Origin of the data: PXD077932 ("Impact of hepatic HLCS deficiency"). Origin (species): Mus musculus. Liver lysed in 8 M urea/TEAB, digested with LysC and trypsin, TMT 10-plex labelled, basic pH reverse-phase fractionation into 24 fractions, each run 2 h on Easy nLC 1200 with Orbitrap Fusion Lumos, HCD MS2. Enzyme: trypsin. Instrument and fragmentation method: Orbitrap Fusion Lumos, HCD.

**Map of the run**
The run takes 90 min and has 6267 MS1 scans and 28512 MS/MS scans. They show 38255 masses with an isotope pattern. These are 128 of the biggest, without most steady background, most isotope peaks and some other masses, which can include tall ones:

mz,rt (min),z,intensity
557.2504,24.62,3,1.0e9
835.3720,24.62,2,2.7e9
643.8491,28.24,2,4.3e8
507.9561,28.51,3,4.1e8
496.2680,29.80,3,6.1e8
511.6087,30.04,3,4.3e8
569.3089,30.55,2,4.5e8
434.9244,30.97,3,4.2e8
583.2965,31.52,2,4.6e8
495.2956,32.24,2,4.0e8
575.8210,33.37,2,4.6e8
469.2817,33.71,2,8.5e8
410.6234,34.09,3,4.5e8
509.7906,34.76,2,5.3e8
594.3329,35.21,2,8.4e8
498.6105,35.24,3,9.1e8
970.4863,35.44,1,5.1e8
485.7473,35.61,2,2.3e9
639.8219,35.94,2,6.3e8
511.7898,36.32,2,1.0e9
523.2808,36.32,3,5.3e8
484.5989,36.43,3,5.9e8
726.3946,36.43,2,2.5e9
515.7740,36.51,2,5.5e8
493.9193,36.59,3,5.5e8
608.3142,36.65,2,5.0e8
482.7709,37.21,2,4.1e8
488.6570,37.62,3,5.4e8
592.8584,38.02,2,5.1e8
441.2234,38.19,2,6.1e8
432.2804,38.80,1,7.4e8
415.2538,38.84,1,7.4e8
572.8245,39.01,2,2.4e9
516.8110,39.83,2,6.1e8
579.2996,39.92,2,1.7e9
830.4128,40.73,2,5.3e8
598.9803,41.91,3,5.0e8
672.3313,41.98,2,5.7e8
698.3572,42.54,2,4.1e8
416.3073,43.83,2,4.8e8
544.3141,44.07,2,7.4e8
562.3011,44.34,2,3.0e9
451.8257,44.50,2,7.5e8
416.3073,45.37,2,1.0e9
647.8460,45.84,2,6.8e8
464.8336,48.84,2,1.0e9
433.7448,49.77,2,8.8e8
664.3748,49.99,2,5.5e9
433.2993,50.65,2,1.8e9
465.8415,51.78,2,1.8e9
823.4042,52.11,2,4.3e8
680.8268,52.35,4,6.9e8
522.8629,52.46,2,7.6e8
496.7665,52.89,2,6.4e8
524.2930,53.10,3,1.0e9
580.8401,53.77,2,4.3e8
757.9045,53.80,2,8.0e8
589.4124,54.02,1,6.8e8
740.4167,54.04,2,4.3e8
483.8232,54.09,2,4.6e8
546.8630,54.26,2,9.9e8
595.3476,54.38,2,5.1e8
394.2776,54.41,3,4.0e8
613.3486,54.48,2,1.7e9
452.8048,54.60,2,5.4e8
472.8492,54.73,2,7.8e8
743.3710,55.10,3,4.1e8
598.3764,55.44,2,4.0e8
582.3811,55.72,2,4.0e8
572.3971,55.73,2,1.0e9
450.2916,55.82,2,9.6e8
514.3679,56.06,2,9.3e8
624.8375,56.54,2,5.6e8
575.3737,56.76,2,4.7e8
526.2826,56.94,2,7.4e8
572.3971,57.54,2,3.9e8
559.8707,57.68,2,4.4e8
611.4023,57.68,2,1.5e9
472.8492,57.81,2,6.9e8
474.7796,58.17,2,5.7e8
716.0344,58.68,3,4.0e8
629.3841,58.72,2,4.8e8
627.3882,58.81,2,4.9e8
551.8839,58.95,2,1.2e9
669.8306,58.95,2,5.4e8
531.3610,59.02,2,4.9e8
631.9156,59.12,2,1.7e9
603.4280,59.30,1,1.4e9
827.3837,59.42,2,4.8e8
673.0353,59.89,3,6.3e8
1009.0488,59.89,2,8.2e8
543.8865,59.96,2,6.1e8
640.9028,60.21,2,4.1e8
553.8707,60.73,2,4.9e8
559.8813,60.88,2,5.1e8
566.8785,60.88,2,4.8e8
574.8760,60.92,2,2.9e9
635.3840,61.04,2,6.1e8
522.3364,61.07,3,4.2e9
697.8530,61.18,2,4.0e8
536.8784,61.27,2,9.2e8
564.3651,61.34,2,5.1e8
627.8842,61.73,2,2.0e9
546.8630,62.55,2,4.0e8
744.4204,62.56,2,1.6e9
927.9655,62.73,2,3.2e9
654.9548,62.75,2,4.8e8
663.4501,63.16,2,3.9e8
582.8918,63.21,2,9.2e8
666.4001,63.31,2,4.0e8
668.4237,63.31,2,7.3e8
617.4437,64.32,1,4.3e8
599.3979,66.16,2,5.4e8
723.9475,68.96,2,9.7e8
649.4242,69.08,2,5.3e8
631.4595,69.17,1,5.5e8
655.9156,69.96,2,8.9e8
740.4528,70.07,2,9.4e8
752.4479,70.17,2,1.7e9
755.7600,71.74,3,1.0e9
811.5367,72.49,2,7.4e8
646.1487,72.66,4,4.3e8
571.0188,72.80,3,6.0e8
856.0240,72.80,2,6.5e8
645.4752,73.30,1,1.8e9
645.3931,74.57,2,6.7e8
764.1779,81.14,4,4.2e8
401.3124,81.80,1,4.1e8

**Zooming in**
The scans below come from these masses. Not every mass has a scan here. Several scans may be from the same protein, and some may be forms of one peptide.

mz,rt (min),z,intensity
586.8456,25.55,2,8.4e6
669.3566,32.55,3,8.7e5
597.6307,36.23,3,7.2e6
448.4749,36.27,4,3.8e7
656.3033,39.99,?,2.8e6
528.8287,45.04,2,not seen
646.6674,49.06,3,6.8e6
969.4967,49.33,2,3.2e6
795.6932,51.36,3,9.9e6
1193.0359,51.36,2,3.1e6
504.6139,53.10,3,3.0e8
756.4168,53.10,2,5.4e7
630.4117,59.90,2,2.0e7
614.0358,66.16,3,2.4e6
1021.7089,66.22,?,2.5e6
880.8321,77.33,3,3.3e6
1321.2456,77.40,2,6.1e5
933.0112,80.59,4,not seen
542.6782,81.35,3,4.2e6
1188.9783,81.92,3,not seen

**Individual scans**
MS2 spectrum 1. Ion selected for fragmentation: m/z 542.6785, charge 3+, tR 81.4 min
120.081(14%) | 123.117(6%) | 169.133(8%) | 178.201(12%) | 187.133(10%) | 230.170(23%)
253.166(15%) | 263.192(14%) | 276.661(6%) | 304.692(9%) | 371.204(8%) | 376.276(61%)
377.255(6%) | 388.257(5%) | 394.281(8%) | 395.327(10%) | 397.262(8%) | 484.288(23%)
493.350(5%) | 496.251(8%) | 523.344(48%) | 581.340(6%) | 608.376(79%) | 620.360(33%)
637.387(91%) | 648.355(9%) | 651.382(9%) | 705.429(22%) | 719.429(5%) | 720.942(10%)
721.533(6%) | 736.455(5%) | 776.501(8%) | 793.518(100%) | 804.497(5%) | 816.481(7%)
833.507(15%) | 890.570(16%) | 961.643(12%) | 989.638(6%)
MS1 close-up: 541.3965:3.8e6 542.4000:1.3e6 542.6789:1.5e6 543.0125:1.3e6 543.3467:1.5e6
Peaks accounted for: nothing assigned
Likeliest peptide: unassigned

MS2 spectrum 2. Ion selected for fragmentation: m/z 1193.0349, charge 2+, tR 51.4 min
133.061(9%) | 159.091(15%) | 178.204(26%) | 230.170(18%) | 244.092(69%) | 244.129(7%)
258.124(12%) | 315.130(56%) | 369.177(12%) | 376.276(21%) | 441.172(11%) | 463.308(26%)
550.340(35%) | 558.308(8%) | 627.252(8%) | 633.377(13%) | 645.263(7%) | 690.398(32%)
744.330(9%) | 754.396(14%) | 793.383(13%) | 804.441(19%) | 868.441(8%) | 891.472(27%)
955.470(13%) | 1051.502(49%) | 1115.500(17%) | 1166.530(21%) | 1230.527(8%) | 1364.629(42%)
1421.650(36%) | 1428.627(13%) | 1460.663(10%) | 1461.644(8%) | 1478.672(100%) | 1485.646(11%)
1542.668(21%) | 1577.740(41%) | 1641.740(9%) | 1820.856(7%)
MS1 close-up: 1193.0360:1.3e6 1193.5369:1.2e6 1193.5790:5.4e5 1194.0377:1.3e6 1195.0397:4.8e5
Peaks accounted for:
159.09 imm(W)
230.17 tag ion
244.09 b2
244.13 internal SGV
258.12 internal AW
315.13 b3
376.28 y1
463.31 y2
550.34 y3
627.25 b6-H2O
633.38 y4-CH4SO
645.26 b6
690.40 y5-CH4SO
744.33 b7
754.40 y5
804.44 y6-CH4SO
868.44 y6
891.47 y7-CH4SO
955.47 y7
1051.50 y8-CH4SO
1115.50 y8
1166.53 y9-CH4SO
1230.53 y9
1364.63 y11-CH4SO
1421.65 y12-CH4SO
1428.63 y11
1478.67 y13-CH4SO
1485.65 y12
1542.67 y13
1577.74 y14-CH4SO
1641.74 y14
1820.86 y17-CH4SO
Likeliest peptide: DQAWSGVVGGPTDC[Carbamidomethyl]SNGM[Oxidation]SSK[TMT6plex] (0.99)
Protein: Cystathionine beta-synthase (Cbs, Q91WT9)

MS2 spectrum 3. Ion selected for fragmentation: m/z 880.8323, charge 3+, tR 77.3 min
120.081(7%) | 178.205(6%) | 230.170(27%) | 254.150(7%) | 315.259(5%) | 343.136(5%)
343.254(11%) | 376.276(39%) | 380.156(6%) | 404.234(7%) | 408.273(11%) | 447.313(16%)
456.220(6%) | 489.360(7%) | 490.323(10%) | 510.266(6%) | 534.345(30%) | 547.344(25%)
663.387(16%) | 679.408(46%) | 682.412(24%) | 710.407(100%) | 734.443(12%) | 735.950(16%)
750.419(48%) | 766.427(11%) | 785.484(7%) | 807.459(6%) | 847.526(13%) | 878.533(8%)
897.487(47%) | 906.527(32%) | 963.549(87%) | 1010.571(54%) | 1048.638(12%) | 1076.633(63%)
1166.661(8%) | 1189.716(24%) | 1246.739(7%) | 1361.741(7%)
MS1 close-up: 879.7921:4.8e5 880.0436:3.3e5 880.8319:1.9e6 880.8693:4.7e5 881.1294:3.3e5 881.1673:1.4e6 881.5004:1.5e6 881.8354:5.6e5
Peaks accounted for:
120.08 imm(F)
230.17 tag ion
254.15 internal PVG
315.26 a1
343.14 internal GNNG
343.25 b1
376.28 y1
447.31 y2
490.32 b2
534.35 y3
547.34 b3
663.39 y4
682.41 a4
710.41 b4
750.42 y5
807.46 b5
878.53 a6
897.49 y6
906.53 b6
963.55 b7
1010.57 y7
1048.64 a8
1076.63 b8
1166.66 y9
1189.72 b9
1246.74 b10
Likeliest peptide: [TMT6plex]-IFGYPVGIIGNNGVLFSESAK[TMT6plex] (0.99)
Protein: Methylcrotonoyl-CoA carboxylase beta chain, mitochondrial (Mccc2, Q3ULD5)

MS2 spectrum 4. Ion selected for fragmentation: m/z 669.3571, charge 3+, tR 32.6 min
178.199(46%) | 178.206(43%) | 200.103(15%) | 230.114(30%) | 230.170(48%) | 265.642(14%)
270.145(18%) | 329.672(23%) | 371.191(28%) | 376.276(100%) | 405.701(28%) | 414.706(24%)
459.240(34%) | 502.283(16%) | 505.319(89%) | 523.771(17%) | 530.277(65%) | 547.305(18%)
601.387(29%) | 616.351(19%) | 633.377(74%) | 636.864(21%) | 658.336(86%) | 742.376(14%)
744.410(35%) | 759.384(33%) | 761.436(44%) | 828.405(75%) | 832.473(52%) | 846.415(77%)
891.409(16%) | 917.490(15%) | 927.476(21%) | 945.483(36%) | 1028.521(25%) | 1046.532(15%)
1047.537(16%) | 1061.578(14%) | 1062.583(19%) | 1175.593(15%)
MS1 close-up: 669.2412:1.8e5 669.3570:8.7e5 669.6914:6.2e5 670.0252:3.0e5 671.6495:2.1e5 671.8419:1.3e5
Peaks accounted for:
200.10 internal AQ
230.11 internal QT
230.17 tag ion
376.28 y1
459.24 b2
502.28 a3
505.32 y2
530.28 b3
616.35 y3-NH3
633.38 y3
658.34 b4
744.41 y4-NH3
759.38 b5
761.44 y4
828.41 b6-H2O
832.47 y5
846.42 b6
917.49 a7
927.48 b7-H2O
945.48 b7
1028.52 b8-H2O
1046.53 b8
1047.54 b8 iso1
1061.58 y7
1062.58 y7 iso1
Likeliest peptide: [TMT6plex]-DNAQTSVTQAQQEK[TMT6plex] (0.99)
Protein: Nuclear mitotic apparatus protein 1 (Numa1, E9Q7G0)

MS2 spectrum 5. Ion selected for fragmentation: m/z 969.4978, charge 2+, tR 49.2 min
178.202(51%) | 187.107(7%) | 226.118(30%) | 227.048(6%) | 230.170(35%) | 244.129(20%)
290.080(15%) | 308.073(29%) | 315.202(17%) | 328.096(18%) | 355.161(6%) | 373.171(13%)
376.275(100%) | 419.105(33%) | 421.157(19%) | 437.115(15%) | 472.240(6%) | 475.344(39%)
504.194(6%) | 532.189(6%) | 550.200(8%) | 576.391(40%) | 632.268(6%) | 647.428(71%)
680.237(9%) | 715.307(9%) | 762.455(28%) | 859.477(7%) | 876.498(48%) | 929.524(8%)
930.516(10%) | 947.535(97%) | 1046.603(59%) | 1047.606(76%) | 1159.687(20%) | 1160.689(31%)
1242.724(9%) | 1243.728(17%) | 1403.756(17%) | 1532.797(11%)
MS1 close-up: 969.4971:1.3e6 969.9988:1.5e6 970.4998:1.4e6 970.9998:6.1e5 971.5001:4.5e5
Peaks accounted for:
187.11 b2
226.12 b3-H2O
230.17 tag ion
244.13 b3
290.08 internal EC[Carbamidomethyl]
308.07 internal C[Carbamidomethyl]M[Oxidation]
373.17 internal SGVE
376.28 y1
419.11 internal EC[Carbamidomethyl]M[Oxidation]-H2O
421.16 internal C[Carbamidomethyl]M[Oxidation]I
437.12 internal EC[Carbamidomethyl]M[Oxidation]
472.24 b5
475.34 y2
550.20 internal EC[Carbamidomethyl]M[Oxidation]I
576.39 y3
632.27 b6
647.43 y4
715.31 b7-CH4SO
762.46 y5
859.48 y6-NH3
876.50 y6
929.52 y7-H2O
930.52 y7-NH3
947.54 y7
1046.60 y8
1047.61 y8 iso1
1159.69 y9
1242.72 y10-CH4SO
Likeliest peptide: VSGVEC[Carbamidomethyl]M[Oxidation]IVANDATVK[TMT6plex] (0.95)
Protein: Methylcrotonoyl-CoA carboxylase beta chain, mitochondrial (Mccc2, Q3ULD5)

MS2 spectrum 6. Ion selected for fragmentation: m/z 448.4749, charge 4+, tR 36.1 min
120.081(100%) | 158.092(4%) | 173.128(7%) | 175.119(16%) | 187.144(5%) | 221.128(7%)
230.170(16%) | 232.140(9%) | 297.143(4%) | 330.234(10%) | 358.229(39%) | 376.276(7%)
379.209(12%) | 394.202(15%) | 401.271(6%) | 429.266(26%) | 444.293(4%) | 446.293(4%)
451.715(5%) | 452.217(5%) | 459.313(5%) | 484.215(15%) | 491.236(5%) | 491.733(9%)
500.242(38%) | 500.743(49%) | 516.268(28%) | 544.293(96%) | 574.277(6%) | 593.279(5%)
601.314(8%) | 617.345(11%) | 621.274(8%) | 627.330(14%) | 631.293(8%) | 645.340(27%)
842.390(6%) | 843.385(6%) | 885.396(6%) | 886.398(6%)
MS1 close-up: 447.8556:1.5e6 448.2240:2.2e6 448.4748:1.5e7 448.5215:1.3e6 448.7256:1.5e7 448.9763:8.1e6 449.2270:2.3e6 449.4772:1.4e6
Peaks accounted for:
120.08 imm(F)
158.09 y1-NH3
175.12 y1
230.17 tag ion
232.14 y2
330.23 a1
358.23 b1
379.21 y3
394.20 y6^2+
401.27 a2
429.27 b2
451.72 y7^2+
452.22 y7^2+ iso1
484.22 internal PDRD
491.24 y8-H2O^2+
491.73 y8-NH3^2+
500.24 y8^2+
516.27 y4
544.29 b3
617.35 a4
621.27 internal PDRDH
627.33 b4-H2O
631.29 y5
645.34 b4
885.40 y7-NH3
886.40 y7-NH3 iso1
Likeliest peptide: [TMT6plex]-QADTFPDRDHFGR (0.99)
Protein: Methylcrotonoyl-CoA carboxylase beta chain, mitochondrial (Mccc2, Q3ULD5)

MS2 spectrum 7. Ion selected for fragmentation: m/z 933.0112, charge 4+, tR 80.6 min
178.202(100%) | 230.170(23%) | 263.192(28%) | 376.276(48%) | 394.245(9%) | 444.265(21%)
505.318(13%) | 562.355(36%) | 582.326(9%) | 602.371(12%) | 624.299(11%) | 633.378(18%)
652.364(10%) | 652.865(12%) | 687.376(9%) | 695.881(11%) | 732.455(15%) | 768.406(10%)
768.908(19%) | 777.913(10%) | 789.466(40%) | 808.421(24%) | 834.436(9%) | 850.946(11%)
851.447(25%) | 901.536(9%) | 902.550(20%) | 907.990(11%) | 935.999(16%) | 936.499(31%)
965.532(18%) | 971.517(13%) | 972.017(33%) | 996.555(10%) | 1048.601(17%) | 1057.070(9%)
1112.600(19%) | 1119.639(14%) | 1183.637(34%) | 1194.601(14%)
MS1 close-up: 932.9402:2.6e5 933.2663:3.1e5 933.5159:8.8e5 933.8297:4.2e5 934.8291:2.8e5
Peaks accounted for:
230.17 tag ion
376.28 y1
444.27 b2
505.32 y2
633.38 y3
652.36 b10^2+
652.87 b10^2+ iso1
695.88 b11^2+
768.41 b12-H2O^2+
789.47 y5
850.95 b13^2+
902.55 y6
936.00 b15^2+
936.50 b15^2+ iso1
971.52 b16^2+
996.56 b7
Likeliest peptide: [TMT6plex]-VDPQLVDGHLSYFLGAIGM[Oxidation]PGLTSLIGVQEK[TMT6plex] (0.90)
Protein: Prostaglandin reductase 2 (Ptgr2, Q8VDQ1)

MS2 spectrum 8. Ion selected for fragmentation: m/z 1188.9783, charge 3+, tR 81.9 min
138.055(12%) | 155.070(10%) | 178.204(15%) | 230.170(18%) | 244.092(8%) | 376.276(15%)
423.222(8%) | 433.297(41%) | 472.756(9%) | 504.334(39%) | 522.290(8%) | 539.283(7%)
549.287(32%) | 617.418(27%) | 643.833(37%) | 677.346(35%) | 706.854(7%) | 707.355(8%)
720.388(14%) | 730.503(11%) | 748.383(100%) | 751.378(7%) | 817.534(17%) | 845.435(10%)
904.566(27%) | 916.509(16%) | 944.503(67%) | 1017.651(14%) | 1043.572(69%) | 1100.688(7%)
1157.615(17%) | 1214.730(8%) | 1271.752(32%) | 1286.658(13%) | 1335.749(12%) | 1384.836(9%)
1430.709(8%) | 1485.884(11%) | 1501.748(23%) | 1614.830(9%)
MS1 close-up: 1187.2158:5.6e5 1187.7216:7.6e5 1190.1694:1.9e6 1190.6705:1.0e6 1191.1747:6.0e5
Peaks accounted for:
230.17 tag ion
244.09 internal DQ
376.28 y1
433.30 y2
504.33 y3
539.28 internal PVVNE
549.29 b3
617.42 y4
677.35 b4
720.39 a5
730.50 y5
748.38 b5
817.53 y6
845.44 b6
904.57 y7
916.51 a7
944.50 b7
1017.65 y8
1043.57 b8
1100.69 y9-CH4SO
1157.62 b9
1214.73 y10-CH4SO
1271.75 y11-CH4SO
1286.66 b10
1335.75 y11
1384.84 y12-CH4SO
1430.71 b12
1485.88 y13-CH4SO
1501.75 b13
1614.83 b14
Likeliest peptide: [TMT6plex]-GFDQAPVVNESGAILGMVTLGNM[Oxidation]LSSLLAGK[TMT6plex] at M+1 (0.98)
Protein: Cystathionine beta-synthase (Cbs, Q91WT9)

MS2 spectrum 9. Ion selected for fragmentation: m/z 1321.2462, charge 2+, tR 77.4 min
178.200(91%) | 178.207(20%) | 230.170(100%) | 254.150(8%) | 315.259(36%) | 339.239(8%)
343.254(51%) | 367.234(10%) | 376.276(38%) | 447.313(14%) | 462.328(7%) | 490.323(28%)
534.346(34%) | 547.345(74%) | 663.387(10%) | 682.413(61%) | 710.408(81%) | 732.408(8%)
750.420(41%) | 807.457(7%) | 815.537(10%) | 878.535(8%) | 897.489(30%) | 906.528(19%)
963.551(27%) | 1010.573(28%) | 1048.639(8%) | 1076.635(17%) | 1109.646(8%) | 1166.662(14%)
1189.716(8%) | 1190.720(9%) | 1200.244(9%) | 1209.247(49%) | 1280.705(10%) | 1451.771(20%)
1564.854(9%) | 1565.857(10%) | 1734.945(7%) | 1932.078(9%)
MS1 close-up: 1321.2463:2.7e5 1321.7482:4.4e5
Peaks accounted for:
230.17 tag ion
254.15 internal PVG
315.26 a1
343.25 b1
367.23 internal PVGI
376.28 y1
447.31 y2
462.33 a2
490.32 b2
534.35 y3
547.35 b3
663.39 y4
682.41 a4
710.41 b4
732.41 y5-H2O
750.42 y5
807.46 b5
878.54 a6
897.49 y6
906.53 b6
963.55 b7
1010.57 y7
1048.64 a8
1076.64 b8
1109.65 y8
1166.66 y9
1189.72 b9
1190.72 b9 iso1
1280.71 y10
1451.77 y12
1564.85 y13
1565.86 y13 iso1
1734.95 y15
Likeliest peptide: [TMT6plex]-IFGYPVGIIGNNGVLFSESAK[TMT6plex] at M+1 (0.99)
Protein: Methylcrotonoyl-CoA carboxylase beta chain, mitochondrial (Mccc2, Q3ULD5)

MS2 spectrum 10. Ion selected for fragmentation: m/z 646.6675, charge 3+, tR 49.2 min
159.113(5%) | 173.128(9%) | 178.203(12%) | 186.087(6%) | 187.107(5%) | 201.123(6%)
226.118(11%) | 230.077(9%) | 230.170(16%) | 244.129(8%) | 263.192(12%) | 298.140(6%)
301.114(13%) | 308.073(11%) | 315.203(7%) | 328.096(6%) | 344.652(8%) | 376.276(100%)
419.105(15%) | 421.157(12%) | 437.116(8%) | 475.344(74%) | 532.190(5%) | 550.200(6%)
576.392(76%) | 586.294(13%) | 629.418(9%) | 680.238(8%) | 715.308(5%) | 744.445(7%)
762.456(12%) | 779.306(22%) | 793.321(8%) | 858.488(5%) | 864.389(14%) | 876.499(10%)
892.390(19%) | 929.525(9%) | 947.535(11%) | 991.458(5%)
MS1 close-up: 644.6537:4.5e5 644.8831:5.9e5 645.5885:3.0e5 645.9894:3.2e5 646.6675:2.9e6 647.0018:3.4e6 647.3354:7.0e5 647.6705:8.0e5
Same neutral mass as scan 5, at another charge and at about the same time. Recurring here: that scan's b2, b3, y1, y2, y3, y5, y6 and y7.
Peaks accounted for:
159.11 a2
173.13 internal TV-CO
186.09 internal AN
187.11 b2
201.12 internal TV
226.12 b3-H2O
230.08 internal ND
230.17 tag ion
244.13 b3
301.11 internal AND
308.07 internal C[Carbamidomethyl]M[Oxidation]
376.28 y1
419.11 internal EC[Carbamidomethyl]M[Oxidation]-H2O
421.16 internal C[Carbamidomethyl]M[Oxidation]I
437.12 internal EC[Carbamidomethyl]M[Oxidation]
475.34 y2
550.20 internal EC[Carbamidomethyl]M[Oxidation]I
576.39 y3
629.42 y4-H2O
715.31 b7-CH4SO
744.45 y5-H2O
762.46 y5
779.31 b7
858.49 y6-H2O
864.39 a8
876.50 y6
892.39 b8
929.53 y7-H2O
947.54 y7
991.46 b9
Likeliest peptide: VSGVEC[Carbamidomethyl]M[Oxidation]IVANDATVK[TMT6plex] (0.99)
Protein: Methylcrotonoyl-CoA carboxylase beta chain, mitochondrial (Mccc2, Q3ULD5)

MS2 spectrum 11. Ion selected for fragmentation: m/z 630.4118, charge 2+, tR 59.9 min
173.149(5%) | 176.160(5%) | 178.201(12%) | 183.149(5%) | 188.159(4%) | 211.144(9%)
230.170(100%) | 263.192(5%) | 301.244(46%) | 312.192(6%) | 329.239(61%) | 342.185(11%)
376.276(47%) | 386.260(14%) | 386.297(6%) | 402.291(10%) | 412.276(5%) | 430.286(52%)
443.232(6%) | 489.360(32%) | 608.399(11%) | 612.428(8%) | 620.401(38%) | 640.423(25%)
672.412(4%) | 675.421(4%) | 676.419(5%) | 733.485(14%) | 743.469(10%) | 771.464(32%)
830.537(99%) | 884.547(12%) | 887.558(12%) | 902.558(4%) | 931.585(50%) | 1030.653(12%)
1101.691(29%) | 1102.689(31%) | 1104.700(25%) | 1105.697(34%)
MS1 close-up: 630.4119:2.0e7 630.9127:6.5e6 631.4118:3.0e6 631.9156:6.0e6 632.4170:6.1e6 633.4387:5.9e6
Peaks accounted for:
183.15 internal PL-CO
211.14 internal PL
230.17 tag ion
301.24 a1
312.19 internal TPL
329.24 b1
342.19 internal PLM
376.28 y1
402.29 a2
412.28 b2-H2O
430.29 b2
443.23 internal TPLM
489.36 y2
612.43 a4
620.40 y3
640.42 b4
733.49 y4
743.47 a5
771.46 b5
830.54 y5
884.55 b6
931.59 y6
Likeliest peptide: [TMT6plex]-VTPLMIK[TMT6plex] (0.85); alternatively [TMT6plex]-VTPIMLK[TMT6plex] (0.10)
Protein: Selenide, water dikinase 2 (Sephs2, P97364) (or a close relative)

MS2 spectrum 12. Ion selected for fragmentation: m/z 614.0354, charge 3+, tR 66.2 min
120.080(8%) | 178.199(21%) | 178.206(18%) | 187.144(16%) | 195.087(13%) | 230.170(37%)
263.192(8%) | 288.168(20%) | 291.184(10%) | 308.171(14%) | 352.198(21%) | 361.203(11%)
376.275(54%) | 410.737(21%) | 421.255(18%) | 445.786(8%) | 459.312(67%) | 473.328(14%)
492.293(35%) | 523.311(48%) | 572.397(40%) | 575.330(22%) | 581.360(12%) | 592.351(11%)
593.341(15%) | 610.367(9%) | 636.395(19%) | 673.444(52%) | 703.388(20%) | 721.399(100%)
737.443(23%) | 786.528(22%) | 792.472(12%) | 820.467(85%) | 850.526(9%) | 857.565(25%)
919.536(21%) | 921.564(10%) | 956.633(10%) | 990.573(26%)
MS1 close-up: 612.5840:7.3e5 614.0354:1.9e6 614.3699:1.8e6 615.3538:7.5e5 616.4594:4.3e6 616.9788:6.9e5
Peaks accounted for:
195.09 b2
230.17 tag ion
288.17 b6-H2O^2+
308.17 b3
352.20 b7-H2O^2+
361.20 b7^2+
376.28 y1
410.74 b8^2+
421.26 b4
459.31 y2-CH4SO
492.29 b5
523.31 y2
572.40 y3-CH4SO
575.33 b6-H2O
593.34 b6
636.40 y3
673.44 y4-CH4SO
703.39 b7-H2O
721.40 b7
737.44 y4
786.53 y5-CH4SO
792.47 a8
820.47 b8
850.53 y5
857.57 y6-CH4SO
919.54 b9
921.56 y6
956.63 y7-CH4SO
990.57 b10
Likeliest peptide: HGILATQVVALTLM[Oxidation]K[TMT6plex] (0.99)
Protein: L-gulonolactone oxidase (Gulo, P58710)

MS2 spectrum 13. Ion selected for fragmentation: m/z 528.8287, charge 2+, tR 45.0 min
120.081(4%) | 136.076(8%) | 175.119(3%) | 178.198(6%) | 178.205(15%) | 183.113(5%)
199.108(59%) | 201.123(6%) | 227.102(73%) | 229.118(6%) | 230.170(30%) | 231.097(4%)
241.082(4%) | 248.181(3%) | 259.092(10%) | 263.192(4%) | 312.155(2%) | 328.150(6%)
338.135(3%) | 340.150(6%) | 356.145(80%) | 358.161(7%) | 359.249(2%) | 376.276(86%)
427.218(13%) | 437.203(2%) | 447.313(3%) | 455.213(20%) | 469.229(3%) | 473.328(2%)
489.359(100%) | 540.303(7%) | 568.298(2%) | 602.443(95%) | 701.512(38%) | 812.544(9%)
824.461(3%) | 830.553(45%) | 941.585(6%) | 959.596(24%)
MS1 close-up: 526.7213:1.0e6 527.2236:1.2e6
Peaks accounted for:
199.11 a2
227.10 b2
230.17 tag ion
328.15 a3
338.14 b3-H2O
356.15 b3
359.25 y1-NH3
376.28 y1
469.23 b4
489.36 y2
540.30 a5
568.30 b5
701.51 y4
812.54 y5-H2O
830.55 y5
Likeliest peptide: [Acetyl]-PSEIVLK[TMT6plex] (0.40); alternatively [Acetyl]-PSEILVK[TMT6plex] (0.35)

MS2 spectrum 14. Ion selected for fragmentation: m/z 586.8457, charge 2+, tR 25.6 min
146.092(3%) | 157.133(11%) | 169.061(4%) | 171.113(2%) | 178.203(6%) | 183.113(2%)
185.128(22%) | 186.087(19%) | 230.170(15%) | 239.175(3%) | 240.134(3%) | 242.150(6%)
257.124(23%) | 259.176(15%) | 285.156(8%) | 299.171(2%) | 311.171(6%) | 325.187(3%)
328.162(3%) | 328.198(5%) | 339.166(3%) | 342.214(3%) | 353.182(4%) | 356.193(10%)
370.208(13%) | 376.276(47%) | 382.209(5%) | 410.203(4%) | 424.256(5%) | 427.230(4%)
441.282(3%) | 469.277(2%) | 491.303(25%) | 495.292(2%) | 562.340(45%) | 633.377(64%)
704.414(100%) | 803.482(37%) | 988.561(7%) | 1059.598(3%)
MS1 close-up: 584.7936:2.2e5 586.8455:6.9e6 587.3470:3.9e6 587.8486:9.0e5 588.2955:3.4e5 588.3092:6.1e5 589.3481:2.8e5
Peaks accounted for: nothing assigned
Likeliest peptide: no confident match

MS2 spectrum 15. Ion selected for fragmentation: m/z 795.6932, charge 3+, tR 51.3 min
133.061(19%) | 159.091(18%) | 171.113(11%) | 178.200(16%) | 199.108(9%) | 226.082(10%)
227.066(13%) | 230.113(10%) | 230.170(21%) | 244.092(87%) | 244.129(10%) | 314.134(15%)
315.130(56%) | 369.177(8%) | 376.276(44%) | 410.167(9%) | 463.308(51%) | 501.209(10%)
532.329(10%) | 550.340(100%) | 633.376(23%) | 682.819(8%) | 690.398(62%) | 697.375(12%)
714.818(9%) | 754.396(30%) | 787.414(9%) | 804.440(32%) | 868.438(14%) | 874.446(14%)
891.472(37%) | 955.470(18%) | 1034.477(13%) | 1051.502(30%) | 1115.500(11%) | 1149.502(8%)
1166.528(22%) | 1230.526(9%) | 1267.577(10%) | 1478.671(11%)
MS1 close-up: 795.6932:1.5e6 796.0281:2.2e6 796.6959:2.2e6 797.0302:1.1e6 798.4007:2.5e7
Same neutral mass as scan 2, in a different charge state and at about the same time. Recurring here: scan 2's y1, y2, y3, y5, y6, y7, y8 and y9.
Peaks accounted for:
159.09 imm(W)
171.11 internal PT-CO
199.11 internal PT
226.08 b2-H2O
227.07 b2-NH3
230.17 tag ion
244.09 b2
244.13 internal SGV
314.13 internal PTD
315.13 b3
376.28 y1
463.31 y2
501.21 b4
532.33 y3-H2O
550.34 y3
633.38 y4-CH4SO
682.82 y11-CH4SO^2+
690.40 y5-CH4SO
697.38 y4
714.82 y11^2+
754.40 y5
804.44 y6-CH4SO
868.44 y6
891.47 y7-CH4SO
955.47 y7
1051.50 y8-CH4SO
1115.50 y8
1166.53 y9-CH4SO
1230.53 y9
1267.58 y10-CH4SO
1478.67 y13-CH4SO
Likeliest peptide: DQAWSGVVGGPTDC[Carbamidomethyl]SNGM[Oxidation]SSK[TMT6plex] (0.99)
Protein: Cystathionine beta-synthase (Cbs, Q91WT9)

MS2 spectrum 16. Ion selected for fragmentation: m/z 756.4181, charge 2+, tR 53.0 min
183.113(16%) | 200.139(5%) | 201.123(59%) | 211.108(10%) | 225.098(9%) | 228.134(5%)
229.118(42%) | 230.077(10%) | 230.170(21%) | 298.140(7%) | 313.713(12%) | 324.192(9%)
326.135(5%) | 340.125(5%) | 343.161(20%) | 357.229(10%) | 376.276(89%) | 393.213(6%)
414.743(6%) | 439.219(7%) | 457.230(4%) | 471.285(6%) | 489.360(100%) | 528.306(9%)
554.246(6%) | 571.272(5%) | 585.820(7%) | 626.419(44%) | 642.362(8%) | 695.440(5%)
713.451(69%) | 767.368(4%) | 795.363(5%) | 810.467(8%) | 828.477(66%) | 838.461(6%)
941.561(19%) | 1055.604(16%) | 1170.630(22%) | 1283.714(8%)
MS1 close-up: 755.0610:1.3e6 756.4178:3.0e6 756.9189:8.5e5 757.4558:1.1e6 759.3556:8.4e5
Peaks accounted for:
200.14 internal NL-CO
201.12 a2
211.11 b2-H2O
225.10 internal SH
228.13 internal NL
229.12 b2
230.08 internal DN
230.17 tag ion
324.19 b3-H2O
340.13 internal DSH
343.16 internal LDN
376.28 y1
414.74 y5^2+
439.22 b4-H2O
457.23 b4
471.29 y6^2+
489.36 y2
528.31 y7^2+
554.25 b5-NH3
571.27 b5
585.82 y8^2+
626.42 y3
642.36 y9^2+
695.44 y4-H2O
713.45 y4
810.47 y5-H2O
828.48 y5
941.56 y6
1055.60 y7
1170.63 y8
1283.71 y9
Likeliest peptide: EVLDNLDSHLK[TMT6plex] (0.99)
Protein: L-gulonolactone oxidase (Gulo, P58710)

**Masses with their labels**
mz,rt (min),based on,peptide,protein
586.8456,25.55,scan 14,unknown,-
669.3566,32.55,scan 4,[TMT6plex]-DNAQTSVTQAQQEK[TMT6plex],Numa1
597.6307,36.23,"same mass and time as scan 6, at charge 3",[TMT6plex]-QADTFPDRDHFGR,Mccc2
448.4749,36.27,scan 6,[TMT6plex]-QADTFPDRDHFGR,Mccc2
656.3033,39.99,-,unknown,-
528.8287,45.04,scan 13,[Acetyl]-PSEIVLK[TMT6plex] (only a guess),-
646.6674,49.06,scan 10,VSGVEC[Carbamidomethyl]M[Oxidation]IVANDATVK[TMT6plex],Mccc2
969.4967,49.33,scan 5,VSGVEC[Carbamidomethyl]M[Oxidation]IVANDATVK[TMT6plex],Mccc2
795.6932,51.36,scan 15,DQAWSGVVGGPTDC[Carbamidomethyl]SNGM[Oxidation]SSK[TMT6plex],Cbs
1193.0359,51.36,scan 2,DQAWSGVVGGPTDC[Carbamidomethyl]SNGM[Oxidation]SSK[TMT6plex],Cbs
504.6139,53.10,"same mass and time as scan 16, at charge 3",EVLDNLDSHLK[TMT6plex],Gulo
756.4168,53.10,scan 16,EVLDNLDSHLK[TMT6plex],Gulo
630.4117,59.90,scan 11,[TMT6plex]-VTPLMIK[TMT6plex],Sephs2 (or a close relative)
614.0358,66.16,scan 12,HGILATQVVALTLM[Oxidation]K[TMT6plex],Gulo
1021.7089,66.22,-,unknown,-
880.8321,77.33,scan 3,[TMT6plex]-IFGYPVGIIGNNGVLFSESAK[TMT6plex],Mccc2
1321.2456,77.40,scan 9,[TMT6plex]-IFGYPVGIIGNNGVLFSESAK[TMT6plex] at M+1,Mccc2
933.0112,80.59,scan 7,[TMT6plex]-VDPQLVDGHLSYFLGAIGM[Oxidation]PGLTSLIGVQEK[TMT6plex],Ptgr2
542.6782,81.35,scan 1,unknown,-
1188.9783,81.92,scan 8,[TMT6plex]-GFDQAPVVNESGAILGMVTLGNM[Oxidation]LSSLLAGK[TMT6plex] at M+1,Cbs

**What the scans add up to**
- Scans 2, 8 and 15: 2 peptides of Cystathionine beta-synthase (Cbs, Q91WT9). These scans cover residues 438-468 and 516-536 of its 561 residues.
- Scans 3, 5, 6, 9 and 10: 3 peptides of Methylcrotonoyl-CoA carboxylase beta chain, mitochondrial (Mccc2, Q3ULD5). These scans cover residues 126-141, 181-193 and 362-382 of its 563 residues.
- Scans 12 and 16: 2 peptides of L-gulonolactone oxidase (Gulo, P58710). These scans cover residues 133-147 and 201-211 of its 440 residues.